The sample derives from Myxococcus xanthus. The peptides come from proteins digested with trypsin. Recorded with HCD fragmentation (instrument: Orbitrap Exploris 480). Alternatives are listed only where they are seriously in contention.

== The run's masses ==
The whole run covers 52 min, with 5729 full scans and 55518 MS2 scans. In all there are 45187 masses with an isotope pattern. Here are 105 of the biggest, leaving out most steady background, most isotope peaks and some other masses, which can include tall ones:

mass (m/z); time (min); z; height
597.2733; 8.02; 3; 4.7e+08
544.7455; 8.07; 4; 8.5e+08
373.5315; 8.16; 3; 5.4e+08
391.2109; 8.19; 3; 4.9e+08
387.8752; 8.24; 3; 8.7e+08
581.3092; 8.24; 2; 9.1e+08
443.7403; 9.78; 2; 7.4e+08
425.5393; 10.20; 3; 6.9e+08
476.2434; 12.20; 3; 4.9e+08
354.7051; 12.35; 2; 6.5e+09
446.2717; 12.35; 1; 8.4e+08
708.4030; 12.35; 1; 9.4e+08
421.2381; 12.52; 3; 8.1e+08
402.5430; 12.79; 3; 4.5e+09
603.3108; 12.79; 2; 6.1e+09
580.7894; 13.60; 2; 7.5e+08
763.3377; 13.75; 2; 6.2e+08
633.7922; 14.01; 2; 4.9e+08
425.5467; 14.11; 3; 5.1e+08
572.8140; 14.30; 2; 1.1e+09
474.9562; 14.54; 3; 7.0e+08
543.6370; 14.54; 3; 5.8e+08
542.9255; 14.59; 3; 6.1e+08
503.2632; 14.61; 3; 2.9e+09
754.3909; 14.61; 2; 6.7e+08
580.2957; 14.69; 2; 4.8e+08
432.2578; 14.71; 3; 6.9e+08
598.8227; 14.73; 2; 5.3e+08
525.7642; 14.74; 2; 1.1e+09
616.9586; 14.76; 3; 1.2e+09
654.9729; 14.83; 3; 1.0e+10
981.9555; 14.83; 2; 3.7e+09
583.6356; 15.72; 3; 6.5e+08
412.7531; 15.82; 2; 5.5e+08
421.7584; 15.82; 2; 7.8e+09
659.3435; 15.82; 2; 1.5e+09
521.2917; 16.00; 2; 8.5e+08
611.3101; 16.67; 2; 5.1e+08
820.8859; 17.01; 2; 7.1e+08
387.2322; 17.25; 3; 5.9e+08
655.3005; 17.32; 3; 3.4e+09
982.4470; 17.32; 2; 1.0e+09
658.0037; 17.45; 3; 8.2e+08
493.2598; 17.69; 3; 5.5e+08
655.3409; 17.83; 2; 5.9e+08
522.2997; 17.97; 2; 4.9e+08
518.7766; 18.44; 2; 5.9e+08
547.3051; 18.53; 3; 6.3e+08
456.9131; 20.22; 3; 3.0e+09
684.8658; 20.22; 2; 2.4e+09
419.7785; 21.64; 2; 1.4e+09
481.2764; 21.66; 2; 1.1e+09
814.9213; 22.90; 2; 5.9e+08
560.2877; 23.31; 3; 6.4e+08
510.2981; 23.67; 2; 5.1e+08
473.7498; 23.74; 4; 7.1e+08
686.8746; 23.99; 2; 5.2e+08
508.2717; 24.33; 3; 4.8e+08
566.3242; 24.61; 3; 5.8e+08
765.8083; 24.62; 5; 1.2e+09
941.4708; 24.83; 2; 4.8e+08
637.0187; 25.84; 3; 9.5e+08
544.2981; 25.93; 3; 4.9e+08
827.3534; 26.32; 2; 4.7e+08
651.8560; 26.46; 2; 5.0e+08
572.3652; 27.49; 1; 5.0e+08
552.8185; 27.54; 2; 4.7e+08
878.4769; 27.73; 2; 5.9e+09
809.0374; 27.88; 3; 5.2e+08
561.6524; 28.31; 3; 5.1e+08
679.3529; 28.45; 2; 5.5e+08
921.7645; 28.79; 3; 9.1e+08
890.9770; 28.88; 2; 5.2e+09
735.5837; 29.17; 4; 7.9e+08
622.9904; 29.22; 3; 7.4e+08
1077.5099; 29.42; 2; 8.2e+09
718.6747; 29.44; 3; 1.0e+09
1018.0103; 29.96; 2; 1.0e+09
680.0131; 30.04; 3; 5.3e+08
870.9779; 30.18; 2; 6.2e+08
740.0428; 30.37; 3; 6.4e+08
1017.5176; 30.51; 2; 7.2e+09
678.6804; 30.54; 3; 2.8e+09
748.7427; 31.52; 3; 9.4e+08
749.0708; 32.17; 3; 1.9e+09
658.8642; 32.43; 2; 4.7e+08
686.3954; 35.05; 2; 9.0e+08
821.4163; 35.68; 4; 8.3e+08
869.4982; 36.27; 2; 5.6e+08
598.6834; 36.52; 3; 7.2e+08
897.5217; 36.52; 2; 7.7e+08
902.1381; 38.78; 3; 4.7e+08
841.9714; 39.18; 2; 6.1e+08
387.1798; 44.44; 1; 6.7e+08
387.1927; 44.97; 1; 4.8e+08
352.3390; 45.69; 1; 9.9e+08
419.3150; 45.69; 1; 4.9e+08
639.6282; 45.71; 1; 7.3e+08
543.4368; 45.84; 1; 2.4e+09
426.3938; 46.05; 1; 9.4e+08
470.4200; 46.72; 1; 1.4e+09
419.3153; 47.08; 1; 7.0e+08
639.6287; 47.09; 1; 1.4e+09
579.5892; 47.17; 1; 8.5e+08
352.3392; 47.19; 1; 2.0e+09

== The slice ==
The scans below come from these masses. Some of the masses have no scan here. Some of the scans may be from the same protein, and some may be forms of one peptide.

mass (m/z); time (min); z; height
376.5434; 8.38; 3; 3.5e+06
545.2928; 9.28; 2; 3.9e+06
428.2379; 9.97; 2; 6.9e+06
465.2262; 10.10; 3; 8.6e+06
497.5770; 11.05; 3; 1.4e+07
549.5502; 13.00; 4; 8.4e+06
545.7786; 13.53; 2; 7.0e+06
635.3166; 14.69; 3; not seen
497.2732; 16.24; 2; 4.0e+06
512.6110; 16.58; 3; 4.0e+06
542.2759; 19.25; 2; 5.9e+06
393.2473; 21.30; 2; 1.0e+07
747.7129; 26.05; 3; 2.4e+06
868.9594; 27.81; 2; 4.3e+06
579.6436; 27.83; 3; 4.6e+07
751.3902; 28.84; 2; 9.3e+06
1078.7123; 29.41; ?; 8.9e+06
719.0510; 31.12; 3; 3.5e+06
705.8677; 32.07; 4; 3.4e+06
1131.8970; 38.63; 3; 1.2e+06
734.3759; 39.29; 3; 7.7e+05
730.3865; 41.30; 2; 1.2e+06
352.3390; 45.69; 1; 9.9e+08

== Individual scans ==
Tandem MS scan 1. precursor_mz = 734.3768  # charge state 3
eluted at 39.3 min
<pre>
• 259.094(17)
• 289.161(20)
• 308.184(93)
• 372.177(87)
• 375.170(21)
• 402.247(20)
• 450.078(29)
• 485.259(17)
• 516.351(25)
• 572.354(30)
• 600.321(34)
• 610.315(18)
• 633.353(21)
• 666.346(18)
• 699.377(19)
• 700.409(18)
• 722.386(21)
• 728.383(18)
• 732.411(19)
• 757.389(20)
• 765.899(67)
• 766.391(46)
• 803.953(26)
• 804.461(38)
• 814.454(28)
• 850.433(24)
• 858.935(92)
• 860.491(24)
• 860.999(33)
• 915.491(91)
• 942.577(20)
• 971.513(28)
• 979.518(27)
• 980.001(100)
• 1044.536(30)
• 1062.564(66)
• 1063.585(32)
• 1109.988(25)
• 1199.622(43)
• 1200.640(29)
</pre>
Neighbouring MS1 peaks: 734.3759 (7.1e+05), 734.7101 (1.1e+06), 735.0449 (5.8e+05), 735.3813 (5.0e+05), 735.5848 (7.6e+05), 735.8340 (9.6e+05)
Interpretation: LEELWSLMHFTNQGLLGGR - 0.99
Protein: SNF2/helicase domain protein (MXAN_2258, Q1DA44)
Marked peaks: {"259.094": "internal EE", "289.161": "y(3)", "372.177": "b(3)", "402.247": "y(4)", "485.259": "b(4)", "572.354": "y(6)", "600.321": "y(11)(2+)", "700.409": "y(7)", "722.386": "y(13)(2+)", "728.383": "prec-18(3+)", "757.389": "y(14)-17(2+)", "765.899": "y(14)(2+)", "814.454": "y(8)", "850.433": "y(15)-17(2+)", "858.935": "y(15)(2+)", "915.491": "y(9)", "980.001": "y(17)(2+)", "1044.536": "y(18)(2+)", "1062.564": "y(10)", "1199.622": "y(11)"}

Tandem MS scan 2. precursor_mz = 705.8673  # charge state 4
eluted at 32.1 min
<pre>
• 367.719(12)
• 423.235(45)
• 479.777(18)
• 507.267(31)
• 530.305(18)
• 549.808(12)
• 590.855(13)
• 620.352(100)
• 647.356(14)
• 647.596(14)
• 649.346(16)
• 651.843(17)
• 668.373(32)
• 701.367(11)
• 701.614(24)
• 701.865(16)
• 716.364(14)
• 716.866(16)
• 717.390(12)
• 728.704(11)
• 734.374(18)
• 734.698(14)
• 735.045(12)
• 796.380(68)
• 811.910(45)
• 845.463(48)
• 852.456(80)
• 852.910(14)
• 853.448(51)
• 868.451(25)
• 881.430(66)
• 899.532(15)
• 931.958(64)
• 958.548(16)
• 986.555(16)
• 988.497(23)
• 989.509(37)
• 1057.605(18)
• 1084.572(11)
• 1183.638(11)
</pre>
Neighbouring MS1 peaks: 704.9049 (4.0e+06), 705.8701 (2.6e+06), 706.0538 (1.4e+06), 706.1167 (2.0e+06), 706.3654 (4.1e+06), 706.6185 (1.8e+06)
Interpretation: LANHAIPQLTGLC[Carbamidomethyl]EALEHPSPPGLER - 0.99
Protein: SNF2/helicase domain protein (MXAN_2258, Q1DA44)
Marked peaks: {"423.235": "b(8)(2+)", "479.777": "b(9)(2+)", "507.267": "b(5)", "530.305": "b(10)(2+)", "549.808": "b(11)-18(2+)", "620.352": "b(6)", "651.843": "y(12)(2+)", "668.373": "y(6)", "701.367": "prec-18(4+)", "701.614": "prec-17(4+)", "701.865": "prec-17(4+) 13C", "716.364": "y(13)(2+)", "716.866": "y(13)(2+) 13C", "734.374": "y(20)(3+)", "796.380": "y(14)(2+)", "845.463": "b(8)", "852.456": "y(8)", "881.430": "y(16)(2+)", "931.958": "y(17)(2+)", "958.548": "b(9)", "988.497": "y(18)(2+)", "989.509": "y(9)"}

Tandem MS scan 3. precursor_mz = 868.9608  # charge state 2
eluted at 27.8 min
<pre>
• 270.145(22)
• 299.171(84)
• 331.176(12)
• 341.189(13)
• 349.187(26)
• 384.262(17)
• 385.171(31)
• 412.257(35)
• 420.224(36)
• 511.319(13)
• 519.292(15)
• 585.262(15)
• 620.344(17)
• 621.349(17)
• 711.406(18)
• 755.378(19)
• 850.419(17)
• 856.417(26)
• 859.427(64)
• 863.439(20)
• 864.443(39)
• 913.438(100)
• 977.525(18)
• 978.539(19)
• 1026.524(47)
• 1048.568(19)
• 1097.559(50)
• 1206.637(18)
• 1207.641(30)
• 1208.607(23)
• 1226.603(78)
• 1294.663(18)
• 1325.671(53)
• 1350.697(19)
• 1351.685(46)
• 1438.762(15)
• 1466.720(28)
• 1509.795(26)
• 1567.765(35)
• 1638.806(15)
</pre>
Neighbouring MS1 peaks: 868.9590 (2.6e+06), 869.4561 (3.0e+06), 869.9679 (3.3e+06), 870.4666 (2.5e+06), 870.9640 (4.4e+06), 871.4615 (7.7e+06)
Interpretation: VQALVEALGTAVEDGHK - 0.99
Protein: SNF2/helicase domain protein (MXAN_2258, Q1DA44)
Marked peaks: {"299.171": "b(3)", "384.262": "a(4)", "412.257": "b(4)", "511.319": "b(5)", "585.262": "y(5)", "711.406": "b(7)", "856.417": "y(8)", "913.438": "y(9)", "1026.524": "y(10)", "1097.559": "y(11)", "1226.603": "y(12)", "1325.671": "y(13)", "1438.762": "y(14)", "1509.795": "y(15)"}

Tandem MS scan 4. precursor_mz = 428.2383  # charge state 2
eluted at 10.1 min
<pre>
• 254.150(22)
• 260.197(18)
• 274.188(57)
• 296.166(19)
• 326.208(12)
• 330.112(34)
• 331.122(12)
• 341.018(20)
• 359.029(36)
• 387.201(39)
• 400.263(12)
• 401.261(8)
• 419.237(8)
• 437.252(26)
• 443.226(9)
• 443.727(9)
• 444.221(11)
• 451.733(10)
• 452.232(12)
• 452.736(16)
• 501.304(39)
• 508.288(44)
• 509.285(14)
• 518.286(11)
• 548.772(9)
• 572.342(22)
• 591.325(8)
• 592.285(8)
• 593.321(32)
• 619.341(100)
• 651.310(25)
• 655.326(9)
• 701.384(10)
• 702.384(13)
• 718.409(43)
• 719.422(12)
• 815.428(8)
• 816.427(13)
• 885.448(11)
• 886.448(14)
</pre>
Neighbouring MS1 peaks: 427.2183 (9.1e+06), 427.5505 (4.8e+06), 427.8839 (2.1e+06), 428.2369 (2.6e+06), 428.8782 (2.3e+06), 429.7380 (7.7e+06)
Interpretation: HVTLTER - 0.98
Protein: SNF2/helicase domain protein (MXAN_2258, Q1DA44)
Marked peaks: {"387.201": "y(3)-18", "419.237": "prec-18(2+)", "518.286": "y(4)", "619.341": "y(5)", "701.384": "y(6)-17", "718.409": "y(6)"}

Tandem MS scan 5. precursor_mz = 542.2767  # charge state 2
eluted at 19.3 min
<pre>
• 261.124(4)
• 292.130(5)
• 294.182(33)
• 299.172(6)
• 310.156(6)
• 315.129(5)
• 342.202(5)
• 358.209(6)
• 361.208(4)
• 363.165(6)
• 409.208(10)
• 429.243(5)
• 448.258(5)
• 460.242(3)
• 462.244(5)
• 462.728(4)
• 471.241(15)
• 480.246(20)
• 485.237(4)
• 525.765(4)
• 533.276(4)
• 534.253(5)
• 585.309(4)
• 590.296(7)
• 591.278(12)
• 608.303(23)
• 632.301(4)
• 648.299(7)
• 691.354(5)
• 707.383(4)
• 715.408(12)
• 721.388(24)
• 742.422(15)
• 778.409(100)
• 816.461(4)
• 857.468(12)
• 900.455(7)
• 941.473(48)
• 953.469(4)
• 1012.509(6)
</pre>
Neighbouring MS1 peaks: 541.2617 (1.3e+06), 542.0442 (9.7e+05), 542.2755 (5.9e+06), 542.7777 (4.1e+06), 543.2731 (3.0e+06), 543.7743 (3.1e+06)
Interpretation: AAYGLQADFK - 0.99
Protein: SNF2/helicase domain protein (MXAN_2258, Q1DA44)
Marked peaks: {"292.130": "internal AYG", "294.182": "y(2)", "299.172": "internal GLQ", "315.129": "internal QAD", "363.165": "b(4)", "409.208": "y(3)", "462.728": "y(8)-17(2+)", "471.241": "y(8)(2+)", "480.246": "y(4)", "533.276": "prec-18(2+)", "590.296": "y(5)-18", "591.278": "y(5)-17", "608.303": "y(5)", "721.388": "y(6)", "778.409": "y(7)", "941.473": "y(8)", "1012.509": "y(9)"}

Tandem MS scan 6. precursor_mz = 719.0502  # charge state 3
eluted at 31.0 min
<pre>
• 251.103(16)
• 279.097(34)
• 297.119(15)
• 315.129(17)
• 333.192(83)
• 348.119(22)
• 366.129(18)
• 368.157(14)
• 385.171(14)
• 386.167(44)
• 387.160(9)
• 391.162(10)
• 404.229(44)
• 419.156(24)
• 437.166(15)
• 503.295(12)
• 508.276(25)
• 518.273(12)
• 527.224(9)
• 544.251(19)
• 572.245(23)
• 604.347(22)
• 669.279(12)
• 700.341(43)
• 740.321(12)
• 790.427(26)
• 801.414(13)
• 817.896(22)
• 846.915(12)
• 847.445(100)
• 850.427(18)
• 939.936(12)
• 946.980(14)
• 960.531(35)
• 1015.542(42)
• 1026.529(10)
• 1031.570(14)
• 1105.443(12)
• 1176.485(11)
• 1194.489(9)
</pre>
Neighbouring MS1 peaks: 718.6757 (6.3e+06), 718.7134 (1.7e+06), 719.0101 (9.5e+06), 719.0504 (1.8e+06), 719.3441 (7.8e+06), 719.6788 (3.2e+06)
Interpretation: GFEKLPEPQLPEDLTATLR at M+1 - 0.60
Protein: SNF2/helicase domain protein (MXAN_2258, Q1DA44), if the peptide is right
Marked peaks: {"508.276": "y(9)(2+)", "790.427": "y(14)(2+)", "801.414": "b(7)", "1015.542": "y(9)", "1026.529": "b(9)"}

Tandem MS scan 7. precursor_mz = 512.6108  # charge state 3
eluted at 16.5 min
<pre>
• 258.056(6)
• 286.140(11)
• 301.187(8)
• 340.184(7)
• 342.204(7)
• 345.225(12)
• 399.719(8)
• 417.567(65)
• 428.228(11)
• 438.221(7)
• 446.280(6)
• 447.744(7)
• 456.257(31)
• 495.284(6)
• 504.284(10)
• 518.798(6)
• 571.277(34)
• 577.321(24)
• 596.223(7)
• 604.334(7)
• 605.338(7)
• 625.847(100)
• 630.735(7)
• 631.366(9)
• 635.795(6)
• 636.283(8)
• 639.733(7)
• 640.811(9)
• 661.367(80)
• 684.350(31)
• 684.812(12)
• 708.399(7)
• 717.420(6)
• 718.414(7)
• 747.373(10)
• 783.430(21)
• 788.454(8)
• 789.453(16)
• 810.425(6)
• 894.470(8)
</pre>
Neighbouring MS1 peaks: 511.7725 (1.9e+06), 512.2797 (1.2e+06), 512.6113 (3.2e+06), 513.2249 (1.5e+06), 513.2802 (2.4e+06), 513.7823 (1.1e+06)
Interpretation: DVAPELPPRTDAVR - 0.90
Protein: SNF2/helicase domain protein (MXAN_2258, Q1DA44)
Marked peaks: {"286.140": "b(3)", "340.184": "internal PEL", "345.225": "y(3)", "417.567": "y(11)(3+)", "447.744": "y(8)-17(2+)", "456.257": "y(8)(2+)", "504.284": "y(9)-17(2+)", "577.321": "y(10)(2+)", "625.847": "y(11)(2+)", "661.367": "y(12)(2+)"}

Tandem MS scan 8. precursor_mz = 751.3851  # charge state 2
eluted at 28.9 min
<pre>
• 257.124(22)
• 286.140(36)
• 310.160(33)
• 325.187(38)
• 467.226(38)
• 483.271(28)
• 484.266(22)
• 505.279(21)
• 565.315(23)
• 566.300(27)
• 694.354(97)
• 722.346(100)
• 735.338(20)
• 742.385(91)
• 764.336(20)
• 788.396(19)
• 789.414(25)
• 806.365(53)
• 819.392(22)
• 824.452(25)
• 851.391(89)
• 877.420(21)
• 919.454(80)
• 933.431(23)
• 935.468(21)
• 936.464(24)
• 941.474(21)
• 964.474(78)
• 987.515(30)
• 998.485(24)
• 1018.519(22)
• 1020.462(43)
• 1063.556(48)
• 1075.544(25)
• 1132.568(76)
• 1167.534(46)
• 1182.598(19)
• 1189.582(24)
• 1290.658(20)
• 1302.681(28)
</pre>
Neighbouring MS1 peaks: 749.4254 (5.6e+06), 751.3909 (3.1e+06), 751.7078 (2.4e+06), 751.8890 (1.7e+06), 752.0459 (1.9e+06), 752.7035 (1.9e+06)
Interpretation: QAGLGGVLADDMGLGK - 0.99
Protein: SNF2/helicase domain protein (MXAN_2258, Q1DA44)
Marked peaks: {"257.124": "b(3)", "467.226": "b(6)-17", "505.279": "y(5)", "565.315": "b(7)-18", "566.300": "b(7)-17", "735.338": "y(7)", "742.385": "prec-18(2+)", "806.365": "y(8)", "919.454": "y(9)", "1018.519": "y(10)", "1075.544": "y(11)", "1132.568": "y(12)", "1167.534": "b(13)-18", "1302.681": "y(14)"}

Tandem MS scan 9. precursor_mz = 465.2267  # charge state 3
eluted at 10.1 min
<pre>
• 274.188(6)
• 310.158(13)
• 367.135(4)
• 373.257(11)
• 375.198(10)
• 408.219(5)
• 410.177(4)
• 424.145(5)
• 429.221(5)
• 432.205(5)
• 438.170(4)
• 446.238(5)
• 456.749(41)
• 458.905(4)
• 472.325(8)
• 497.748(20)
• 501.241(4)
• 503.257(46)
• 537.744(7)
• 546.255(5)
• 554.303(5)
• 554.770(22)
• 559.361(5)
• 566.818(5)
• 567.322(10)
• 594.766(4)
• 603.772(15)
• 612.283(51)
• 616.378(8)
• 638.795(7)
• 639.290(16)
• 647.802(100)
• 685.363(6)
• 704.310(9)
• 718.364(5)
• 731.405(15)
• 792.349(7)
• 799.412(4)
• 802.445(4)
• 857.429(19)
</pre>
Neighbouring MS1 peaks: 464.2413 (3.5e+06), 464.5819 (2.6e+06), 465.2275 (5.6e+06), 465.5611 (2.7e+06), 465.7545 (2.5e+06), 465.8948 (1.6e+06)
Interpretation: VADNHK[Biotin]GAAER - 0.90
Protein: SNF2/helicase domain protein (MXAN_2258, Q1DA44)
Marked peaks: {"367.135": "internal DNH", "375.198": "y(3)", "429.221": "y(6)(2+)", "432.205": "y(10)(3+)", "446.238": "y(4)", "497.748": "y(7)(2+)", "503.257": "y(5)", "546.255": "y(8)-17(2+)", "554.770": "y(8)(2+)", "603.772": "y(9)-17(2+)", "612.283": "y(9)(2+)", "638.795": "y(10)-18(2+)", "639.290": "y(10)-17(2+)", "647.802": "y(10)(2+)", "857.429": "y(6)"}

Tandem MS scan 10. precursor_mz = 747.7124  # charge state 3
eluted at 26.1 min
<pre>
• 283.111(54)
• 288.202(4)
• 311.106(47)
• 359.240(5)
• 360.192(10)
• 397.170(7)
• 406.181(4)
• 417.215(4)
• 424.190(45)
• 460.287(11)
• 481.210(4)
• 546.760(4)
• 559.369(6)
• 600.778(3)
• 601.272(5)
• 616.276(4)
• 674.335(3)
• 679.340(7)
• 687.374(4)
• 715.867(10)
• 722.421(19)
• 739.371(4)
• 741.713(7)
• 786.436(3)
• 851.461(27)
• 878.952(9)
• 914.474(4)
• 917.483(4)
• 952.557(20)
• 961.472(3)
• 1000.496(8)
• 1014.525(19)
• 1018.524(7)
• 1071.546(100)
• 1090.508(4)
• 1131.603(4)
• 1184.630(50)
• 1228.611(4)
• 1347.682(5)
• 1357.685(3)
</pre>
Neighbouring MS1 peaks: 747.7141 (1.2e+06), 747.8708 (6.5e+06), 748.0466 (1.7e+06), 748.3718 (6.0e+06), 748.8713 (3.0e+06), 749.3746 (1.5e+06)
Interpretation: QLGDAPDIYHLTGTSLNAAAGR - 0.90
Protein: Polyketide synthase (MXAN_4528, Q1D3S7)
Marked peaks: {"397.170": "b(4)-17", "546.760": "b(10)-18(2+)", "741.713": "prec-18(3+)", "878.952": "y(17)(2+)", "914.474": "y(18)(2+)", "917.483": "y(10)", "961.472": "b(19)-17(2+)", "1000.496": "y(20)(2+)", "1018.524": "y(11)", "1131.603": "y(12)"}

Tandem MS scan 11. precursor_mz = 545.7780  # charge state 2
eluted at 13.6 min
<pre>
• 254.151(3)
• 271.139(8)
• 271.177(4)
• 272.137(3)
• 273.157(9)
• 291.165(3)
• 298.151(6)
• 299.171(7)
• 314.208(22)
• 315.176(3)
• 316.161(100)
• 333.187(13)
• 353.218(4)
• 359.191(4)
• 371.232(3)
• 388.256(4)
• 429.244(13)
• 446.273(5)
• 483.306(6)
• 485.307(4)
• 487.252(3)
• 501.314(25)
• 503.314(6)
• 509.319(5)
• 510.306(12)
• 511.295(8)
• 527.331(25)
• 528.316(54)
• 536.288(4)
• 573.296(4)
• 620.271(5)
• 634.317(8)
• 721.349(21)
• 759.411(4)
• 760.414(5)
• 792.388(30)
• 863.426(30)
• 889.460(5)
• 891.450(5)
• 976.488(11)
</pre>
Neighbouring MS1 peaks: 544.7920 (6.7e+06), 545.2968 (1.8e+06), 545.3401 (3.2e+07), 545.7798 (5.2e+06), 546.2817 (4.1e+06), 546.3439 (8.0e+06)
Interpretation: GAVAASFQDPK - 0.99
Protein: SNF2/helicase domain protein (MXAN_2258, Q1DA44)
Marked peaks: {"271.177": "a(4)", "299.171": "b(4)", "359.191": "y(3)", "487.252": "y(4)", "634.317": "y(5)", "721.349": "y(6)", "792.388": "y(7)", "863.426": "y(8)"}

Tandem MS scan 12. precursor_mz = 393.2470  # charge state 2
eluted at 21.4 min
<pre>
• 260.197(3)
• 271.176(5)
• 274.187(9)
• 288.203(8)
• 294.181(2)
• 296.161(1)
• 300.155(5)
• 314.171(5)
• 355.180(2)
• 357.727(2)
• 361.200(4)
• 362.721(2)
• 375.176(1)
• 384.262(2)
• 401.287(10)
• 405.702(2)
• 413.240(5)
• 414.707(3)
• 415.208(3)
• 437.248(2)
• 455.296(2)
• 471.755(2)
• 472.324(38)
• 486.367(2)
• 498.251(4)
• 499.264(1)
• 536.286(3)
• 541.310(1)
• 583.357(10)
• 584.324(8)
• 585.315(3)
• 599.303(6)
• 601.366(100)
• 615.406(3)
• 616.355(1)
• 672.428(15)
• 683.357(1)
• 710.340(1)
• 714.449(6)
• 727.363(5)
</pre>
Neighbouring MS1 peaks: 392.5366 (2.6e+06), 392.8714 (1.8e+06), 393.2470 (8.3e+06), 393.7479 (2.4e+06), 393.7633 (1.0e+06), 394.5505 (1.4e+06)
Interpretation: ALEALLR - 0.98
Protein: SNF2/helicase domain protein (MXAN_2258, Q1DA44)
Marked peaks: {"271.176": "y(2)-17", "288.203": "y(2)", "296.161": "b(3)-18", "314.171": "b(3)", "357.727": "y(6)(2+)", "384.262": "y(3)-17", "401.287": "y(3)", "455.296": "y(4)-17", "472.324": "y(4)", "583.357": "y(5)-18", "601.366": "y(5)", "714.449": "y(6)"}

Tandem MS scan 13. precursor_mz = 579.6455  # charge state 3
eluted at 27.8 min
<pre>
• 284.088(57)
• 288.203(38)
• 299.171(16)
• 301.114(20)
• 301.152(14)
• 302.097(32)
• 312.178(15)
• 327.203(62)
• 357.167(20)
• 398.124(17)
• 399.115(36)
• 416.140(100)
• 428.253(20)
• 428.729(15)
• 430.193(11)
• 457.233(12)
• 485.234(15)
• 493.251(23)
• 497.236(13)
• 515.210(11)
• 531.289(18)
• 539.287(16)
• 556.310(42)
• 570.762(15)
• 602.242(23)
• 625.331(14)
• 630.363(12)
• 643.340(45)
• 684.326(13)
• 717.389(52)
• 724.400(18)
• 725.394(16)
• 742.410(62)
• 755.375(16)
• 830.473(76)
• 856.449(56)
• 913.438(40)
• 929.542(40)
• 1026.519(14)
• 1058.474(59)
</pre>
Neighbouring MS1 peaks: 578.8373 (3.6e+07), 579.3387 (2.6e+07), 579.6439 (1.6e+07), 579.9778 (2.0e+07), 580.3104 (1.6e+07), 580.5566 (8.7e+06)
The same neutral mass as scan 3, in a different charge state and at about the same time. The peaks in common include that scan's b(3), y(9) and y(10).
Interpretation: VQALVEALGTAVEDGHK - 0.90
Protein: SNF2/helicase domain protein (MXAN_2258, Q1DA44)
Marked peaks: {"299.171": "b(3)", "684.326": "y(6)", "755.375": "y(7)", "913.438": "y(9)", "1026.519": "y(10)"}
Further peaks fit a co-eluting peptide: NLVLSVAGDLR (2+), giving y(2) 288.203, b(3) 327.203, y(5) 531.289, y(7) 717.389, y(8) 830.473, y(9) 929.542

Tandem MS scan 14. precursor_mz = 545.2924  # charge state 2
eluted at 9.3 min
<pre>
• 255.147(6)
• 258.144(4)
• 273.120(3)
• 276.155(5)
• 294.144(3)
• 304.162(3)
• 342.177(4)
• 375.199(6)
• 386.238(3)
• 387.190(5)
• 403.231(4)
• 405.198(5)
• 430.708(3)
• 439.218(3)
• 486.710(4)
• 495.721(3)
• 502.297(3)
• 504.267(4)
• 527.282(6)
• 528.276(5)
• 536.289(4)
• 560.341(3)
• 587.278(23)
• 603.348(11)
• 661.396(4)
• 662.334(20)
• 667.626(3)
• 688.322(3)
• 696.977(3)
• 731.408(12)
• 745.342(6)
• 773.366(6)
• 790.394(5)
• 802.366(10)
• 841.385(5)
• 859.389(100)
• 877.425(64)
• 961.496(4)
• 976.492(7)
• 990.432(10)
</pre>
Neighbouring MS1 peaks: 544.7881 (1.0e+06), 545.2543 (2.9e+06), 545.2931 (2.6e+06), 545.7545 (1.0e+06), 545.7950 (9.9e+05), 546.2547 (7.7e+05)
Interpretation: LVSQGTVEEK - 0.99
Protein: SNF2/helicase domain protein (MXAN_2258, Q1DA44)
Marked peaks: {"258.144": "y(2)-18", "273.120": "internal SQG", "276.155": "y(2)", "387.190": "y(3)-18", "405.198": "y(3)", "430.708": "y(8)-17(2+)", "439.218": "y(8)(2+)", "504.267": "y(4)", "536.289": "prec-18(2+)", "662.334": "y(6)", "773.366": "y(7)-17", "790.394": "y(7)", "877.425": "y(8)", "976.492": "y(9)"}
Further peaks fit a co-eluting peptide: VMGGGTPDEAR (2+), giving y(3) 375.199, y(5) 587.278, y(6) 688.322, y(7) 745.342, y(8) 802.366, y(9) 859.389, y(10) 990.432

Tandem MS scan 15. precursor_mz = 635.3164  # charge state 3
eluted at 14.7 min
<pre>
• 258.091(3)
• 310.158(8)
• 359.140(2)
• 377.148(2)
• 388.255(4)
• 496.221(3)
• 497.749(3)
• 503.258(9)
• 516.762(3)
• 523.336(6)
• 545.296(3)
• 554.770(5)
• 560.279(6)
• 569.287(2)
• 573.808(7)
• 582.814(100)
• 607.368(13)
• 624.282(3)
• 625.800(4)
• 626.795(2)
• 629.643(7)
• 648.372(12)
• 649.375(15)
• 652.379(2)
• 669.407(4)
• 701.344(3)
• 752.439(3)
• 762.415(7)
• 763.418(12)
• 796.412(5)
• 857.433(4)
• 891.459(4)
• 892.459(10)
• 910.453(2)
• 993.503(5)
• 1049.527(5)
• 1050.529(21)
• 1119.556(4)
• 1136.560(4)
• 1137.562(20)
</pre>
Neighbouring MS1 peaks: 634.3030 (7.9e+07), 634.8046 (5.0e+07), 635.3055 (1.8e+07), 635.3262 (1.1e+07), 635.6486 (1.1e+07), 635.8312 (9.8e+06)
Interpretation: WARPVADNHK[Biotin]GAAER - 0.40
Protein: SNF2/helicase domain protein (MXAN_2258, Q1DA44), if the peptide is right
Marked peaks: {"497.749": "y(7)(2+)", "503.258": "y(5)", "554.770": "y(8)(2+)", "629.643": "prec-17(3+)", "701.344": "b(10)(2+)", "796.412": "b(7)", "857.433": "y(6)", "910.453": "b(8)"}

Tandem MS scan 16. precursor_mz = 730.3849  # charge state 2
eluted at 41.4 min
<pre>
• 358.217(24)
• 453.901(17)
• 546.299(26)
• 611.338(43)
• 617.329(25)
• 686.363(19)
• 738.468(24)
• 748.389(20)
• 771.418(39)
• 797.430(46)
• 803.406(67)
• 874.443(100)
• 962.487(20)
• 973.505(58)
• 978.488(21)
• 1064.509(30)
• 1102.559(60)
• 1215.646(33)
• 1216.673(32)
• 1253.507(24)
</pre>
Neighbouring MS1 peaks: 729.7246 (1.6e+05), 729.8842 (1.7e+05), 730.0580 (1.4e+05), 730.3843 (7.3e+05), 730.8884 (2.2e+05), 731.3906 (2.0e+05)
Interpretation: MLLEVAWEALER - 0.99
Protein: Polyketide synthase (MXAN_4528, Q1D3S7)
Marked peaks: {"358.217": "b(3)", "617.329": "y(5)", "803.406": "y(6)", "874.443": "y(7)", "973.505": "y(8)", "1102.559": "y(9)", "1215.646": "y(10)"}

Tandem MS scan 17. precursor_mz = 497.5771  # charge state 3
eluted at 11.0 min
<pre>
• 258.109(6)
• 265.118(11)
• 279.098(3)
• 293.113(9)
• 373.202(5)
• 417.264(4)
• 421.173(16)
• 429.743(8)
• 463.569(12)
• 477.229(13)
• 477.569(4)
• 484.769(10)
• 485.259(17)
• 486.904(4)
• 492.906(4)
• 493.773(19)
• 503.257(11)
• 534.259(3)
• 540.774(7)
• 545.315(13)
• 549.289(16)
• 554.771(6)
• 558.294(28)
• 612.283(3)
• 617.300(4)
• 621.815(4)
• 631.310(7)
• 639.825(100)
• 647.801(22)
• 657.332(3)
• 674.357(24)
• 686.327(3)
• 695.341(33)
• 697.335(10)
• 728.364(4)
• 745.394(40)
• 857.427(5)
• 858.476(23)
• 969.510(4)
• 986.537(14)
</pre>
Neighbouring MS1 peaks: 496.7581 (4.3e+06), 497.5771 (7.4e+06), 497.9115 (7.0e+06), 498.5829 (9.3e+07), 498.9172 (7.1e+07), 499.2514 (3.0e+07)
Interpretation: PVADNHK[Biotin]GAAER - 0.40
Protein: SNF2/helicase domain protein (MXAN_2258, Q1DA44), if the peptide is right
Marked peaks: {"503.257": "y(5)", "554.771": "y(8)(2+)", "612.283": "y(9)(2+)", "647.801": "y(10)(2+)", "697.335": "y(11)(2+)", "857.427": "y(6)"}

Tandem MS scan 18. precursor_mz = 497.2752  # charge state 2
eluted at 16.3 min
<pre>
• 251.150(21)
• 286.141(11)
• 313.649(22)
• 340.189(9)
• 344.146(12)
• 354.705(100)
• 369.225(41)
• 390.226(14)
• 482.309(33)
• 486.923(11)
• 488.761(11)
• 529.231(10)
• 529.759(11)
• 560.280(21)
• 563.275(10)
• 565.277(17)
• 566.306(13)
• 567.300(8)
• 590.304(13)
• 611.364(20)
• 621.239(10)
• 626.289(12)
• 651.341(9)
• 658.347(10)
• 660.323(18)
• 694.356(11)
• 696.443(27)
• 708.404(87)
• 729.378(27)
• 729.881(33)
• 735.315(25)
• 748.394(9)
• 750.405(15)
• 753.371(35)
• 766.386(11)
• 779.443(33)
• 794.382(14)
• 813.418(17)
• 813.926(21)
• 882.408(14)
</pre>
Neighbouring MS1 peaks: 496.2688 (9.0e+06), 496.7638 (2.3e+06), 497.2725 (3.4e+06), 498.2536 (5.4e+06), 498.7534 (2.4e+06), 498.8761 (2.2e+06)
Compared with scan 7, the neutral mass is about 542.27 Da lighter. The peaks in common include that scan's b(3). Shifted by that mass, divided by the ion's charge: scan 7's y(11)(2+) to 354.705 (y(6)(2+) here), y(12)(2+) to 390.226 (y(7)(2+) here).
Interpretation: DVAPELPPR - 0.85
Protein: SNF2/helicase domain protein (MXAN_2258, Q1DA44)
Marked peaks: {"286.141": "b(3)", "340.189": "internal PEL", "354.705": "y(6)(2+)", "369.225": "y(3)", "390.226": "y(7)(2+)", "482.309": "y(4)", "488.761": "prec-17(2+)", "708.404": "y(6)", "779.443": "y(7)"}

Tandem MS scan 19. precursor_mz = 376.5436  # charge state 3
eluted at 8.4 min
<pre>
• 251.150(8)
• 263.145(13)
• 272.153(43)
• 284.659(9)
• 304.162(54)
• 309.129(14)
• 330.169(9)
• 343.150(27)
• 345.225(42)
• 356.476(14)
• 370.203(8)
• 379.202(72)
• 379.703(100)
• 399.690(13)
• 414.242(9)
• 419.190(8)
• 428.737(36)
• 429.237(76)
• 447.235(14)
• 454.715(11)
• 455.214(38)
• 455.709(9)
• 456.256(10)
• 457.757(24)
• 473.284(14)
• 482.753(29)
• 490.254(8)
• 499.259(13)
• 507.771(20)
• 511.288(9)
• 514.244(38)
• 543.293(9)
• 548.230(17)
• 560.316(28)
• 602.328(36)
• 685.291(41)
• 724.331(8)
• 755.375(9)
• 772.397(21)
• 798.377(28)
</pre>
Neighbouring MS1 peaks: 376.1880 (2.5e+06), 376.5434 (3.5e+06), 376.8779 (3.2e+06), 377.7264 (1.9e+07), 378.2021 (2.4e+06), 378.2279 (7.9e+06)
Interpretation: IKNPDSQVAR - 0.99
Protein: SNF2/helicase domain protein (MXAN_2258, Q1DA44)
Marked peaks: {"284.659": "b(5)(2+)", "345.225": "y(3)", "456.256": "y(4)-17", "473.284": "y(4)", "499.259": "y(9)-17(2+)", "507.771": "y(9)(2+)", "543.293": "y(5)-17", "560.316": "y(5)", "755.375": "y(7)-17", "772.397": "y(7)"}

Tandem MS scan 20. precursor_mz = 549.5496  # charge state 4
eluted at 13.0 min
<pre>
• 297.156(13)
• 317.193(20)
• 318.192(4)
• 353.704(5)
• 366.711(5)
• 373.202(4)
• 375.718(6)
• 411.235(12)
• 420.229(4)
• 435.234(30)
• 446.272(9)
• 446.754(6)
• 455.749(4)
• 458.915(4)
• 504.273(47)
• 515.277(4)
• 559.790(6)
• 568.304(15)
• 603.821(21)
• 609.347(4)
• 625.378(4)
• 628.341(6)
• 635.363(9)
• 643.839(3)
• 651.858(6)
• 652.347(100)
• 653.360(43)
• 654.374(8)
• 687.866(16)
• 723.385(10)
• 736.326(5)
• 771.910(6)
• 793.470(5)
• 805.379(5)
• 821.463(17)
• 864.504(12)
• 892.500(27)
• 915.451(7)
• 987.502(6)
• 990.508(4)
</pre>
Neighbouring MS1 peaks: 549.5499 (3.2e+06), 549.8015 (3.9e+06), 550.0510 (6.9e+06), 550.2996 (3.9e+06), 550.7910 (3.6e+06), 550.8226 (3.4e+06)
Interpretation: TVARPGAPAAGAPKPERMVYR - 0.60
Protein: a variant or close relative of SNF2/helicase domain protein (MXAN_2258, Q1DA44), if the peptide is right
Marked peaks: {"297.156": "internal GAPA", "366.711": "b(8)-18(2+)", "375.718": "b(8)(2+)", "411.235": "b(9)(2+)", "420.229": "y(3)-17", "435.234": "y(11)(3+)", "446.754": "b(10)(2+)", "458.915": "y(12)(3+)", "635.363": "b(7)-18", "643.839": "y(11)-17(2+)", "652.347": "y(11)(2+)", "687.866": "y(12)(2+)", "723.385": "y(13)(2+)", "771.910": "y(14)(2+)", "793.470": "a(9)", "821.463": "b(9)", "864.504": "a(10)", "892.500": "b(10)"}

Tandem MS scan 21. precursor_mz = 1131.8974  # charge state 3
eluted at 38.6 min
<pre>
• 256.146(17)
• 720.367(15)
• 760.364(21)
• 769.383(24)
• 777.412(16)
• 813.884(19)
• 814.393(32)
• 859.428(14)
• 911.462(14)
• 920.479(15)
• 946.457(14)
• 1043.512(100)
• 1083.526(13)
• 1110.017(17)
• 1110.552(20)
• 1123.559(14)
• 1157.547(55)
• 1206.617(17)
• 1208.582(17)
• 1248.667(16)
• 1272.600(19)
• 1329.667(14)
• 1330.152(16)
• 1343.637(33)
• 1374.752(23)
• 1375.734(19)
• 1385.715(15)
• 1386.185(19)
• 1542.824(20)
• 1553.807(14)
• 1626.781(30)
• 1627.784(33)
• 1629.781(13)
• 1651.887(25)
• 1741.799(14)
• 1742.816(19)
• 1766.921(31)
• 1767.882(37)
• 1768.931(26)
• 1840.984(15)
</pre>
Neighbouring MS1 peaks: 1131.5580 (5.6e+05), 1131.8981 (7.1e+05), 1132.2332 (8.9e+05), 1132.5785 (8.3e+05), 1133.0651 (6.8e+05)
Interpretation: AGATGLNLTAADHVFLVDPWWNPSVEAQAADR at M+1 - 0.90
Protein: SNF2/helicase domain protein (MXAN_2258, Q1DA44)
Marked peaks: {"720.367": "b(15)(2+)", "760.364": "y(7)", "813.884": "y(14)(2+)", "859.428": "y(8)", "946.457": "y(9)", "1043.512": "y(10)", "1157.547": "y(11)", "1343.637": "y(12)", "1626.781": "y(14)", "1627.784": "y(14) 13C", "1651.887": "b(17)", "1741.799": "y(15)", "1742.816": "y(15) 13C", "1766.921": "b(18)"}

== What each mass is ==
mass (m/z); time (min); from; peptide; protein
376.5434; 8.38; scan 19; IKNPDSQVAR; SNF2/helicase domain protein (Q1DA44)
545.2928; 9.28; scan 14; LVSQGTVEEK; SNF2/helicase domain protein (Q1DA44)
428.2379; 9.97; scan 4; HVTLTER; SNF2/helicase domain protein (Q1DA44)
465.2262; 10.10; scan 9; VADNHK[Biotin]GAAER; SNF2/helicase domain protein (Q1DA44)
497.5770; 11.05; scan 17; PVADNHK[Biotin]GAAER (only a guess); SNF2/helicase domain protein (Q1DA44), if the peptide is right
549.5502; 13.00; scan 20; TVARPGAPAAGAPKPERMVYR (uncertain); a variant or close relative of SNF2/helicase domain protein (Q1DA44), if the peptide is right
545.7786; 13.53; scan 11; GAVAASFQDPK; SNF2/helicase domain protein (Q1DA44)
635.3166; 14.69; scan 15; WARPVADNHK[Biotin]GAAER (only a guess); SNF2/helicase domain protein (Q1DA44), if the peptide is right
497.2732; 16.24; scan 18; DVAPELPPR; SNF2/helicase domain protein (Q1DA44)
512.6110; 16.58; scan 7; DVAPELPPRTDAVR; SNF2/helicase domain protein (Q1DA44)
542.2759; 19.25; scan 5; AAYGLQADFK; SNF2/helicase domain protein (Q1DA44)
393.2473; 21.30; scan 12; ALEALLR; SNF2/helicase domain protein (Q1DA44)
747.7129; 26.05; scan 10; QLGDAPDIYHLTGTSLNAAAGR; Polyketide synthase (Q1D3S7)
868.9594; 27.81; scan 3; VQALVEALGTAVEDGHK; SNF2/helicase domain protein (Q1DA44)
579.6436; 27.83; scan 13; VQALVEALGTAVEDGHK; SNF2/helicase domain protein (Q1DA44)
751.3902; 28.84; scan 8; QAGLGGVLADDMGLGK; SNF2/helicase domain protein (Q1DA44)
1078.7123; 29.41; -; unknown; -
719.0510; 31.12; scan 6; GFEKLPEPQLPEDLTATLR at M+1 (uncertain); SNF2/helicase domain protein (Q1DA44), if the peptide is right
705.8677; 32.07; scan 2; LANHAIPQLTGLC[Carbamidomethyl]EALEHPSPPGLER; SNF2/helicase domain protein (Q1DA44)
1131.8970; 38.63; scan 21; AGATGLNLTAADHVFLVDPWWNPSVEAQAADR at M+1; SNF2/helicase domain protein (Q1DA44)
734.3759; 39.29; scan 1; LEELWSLMHFTNQGLLGGR; SNF2/helicase domain protein (Q1DA44)
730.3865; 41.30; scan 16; MLLEVAWEALER; Polyketide synthase (Q1D3S7)
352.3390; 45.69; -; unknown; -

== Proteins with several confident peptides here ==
- Scans 1, 2, 3, 4, 5, 7, 8, 9, 11, 12, 13, 14, 18, 19 and 21: 14 peptides of SNF2/helicase domain protein (MXAN_2258, Q1DA44). These scans cover residues 516-541, 581-596, 680-699, 711-729, 740-750, 766-786, 815-821, 843-859, 895-905, 916-947 and 962-971 of its 1006 residues. Scans 6, 15, 17 and 20 may belong here too.
- Scans 10 and 16: 2 peptides of Polyketide synthase (MXAN_4528, Q1D3S7). These scans cover residues 128-139 and 170-191 of its 1857 residues.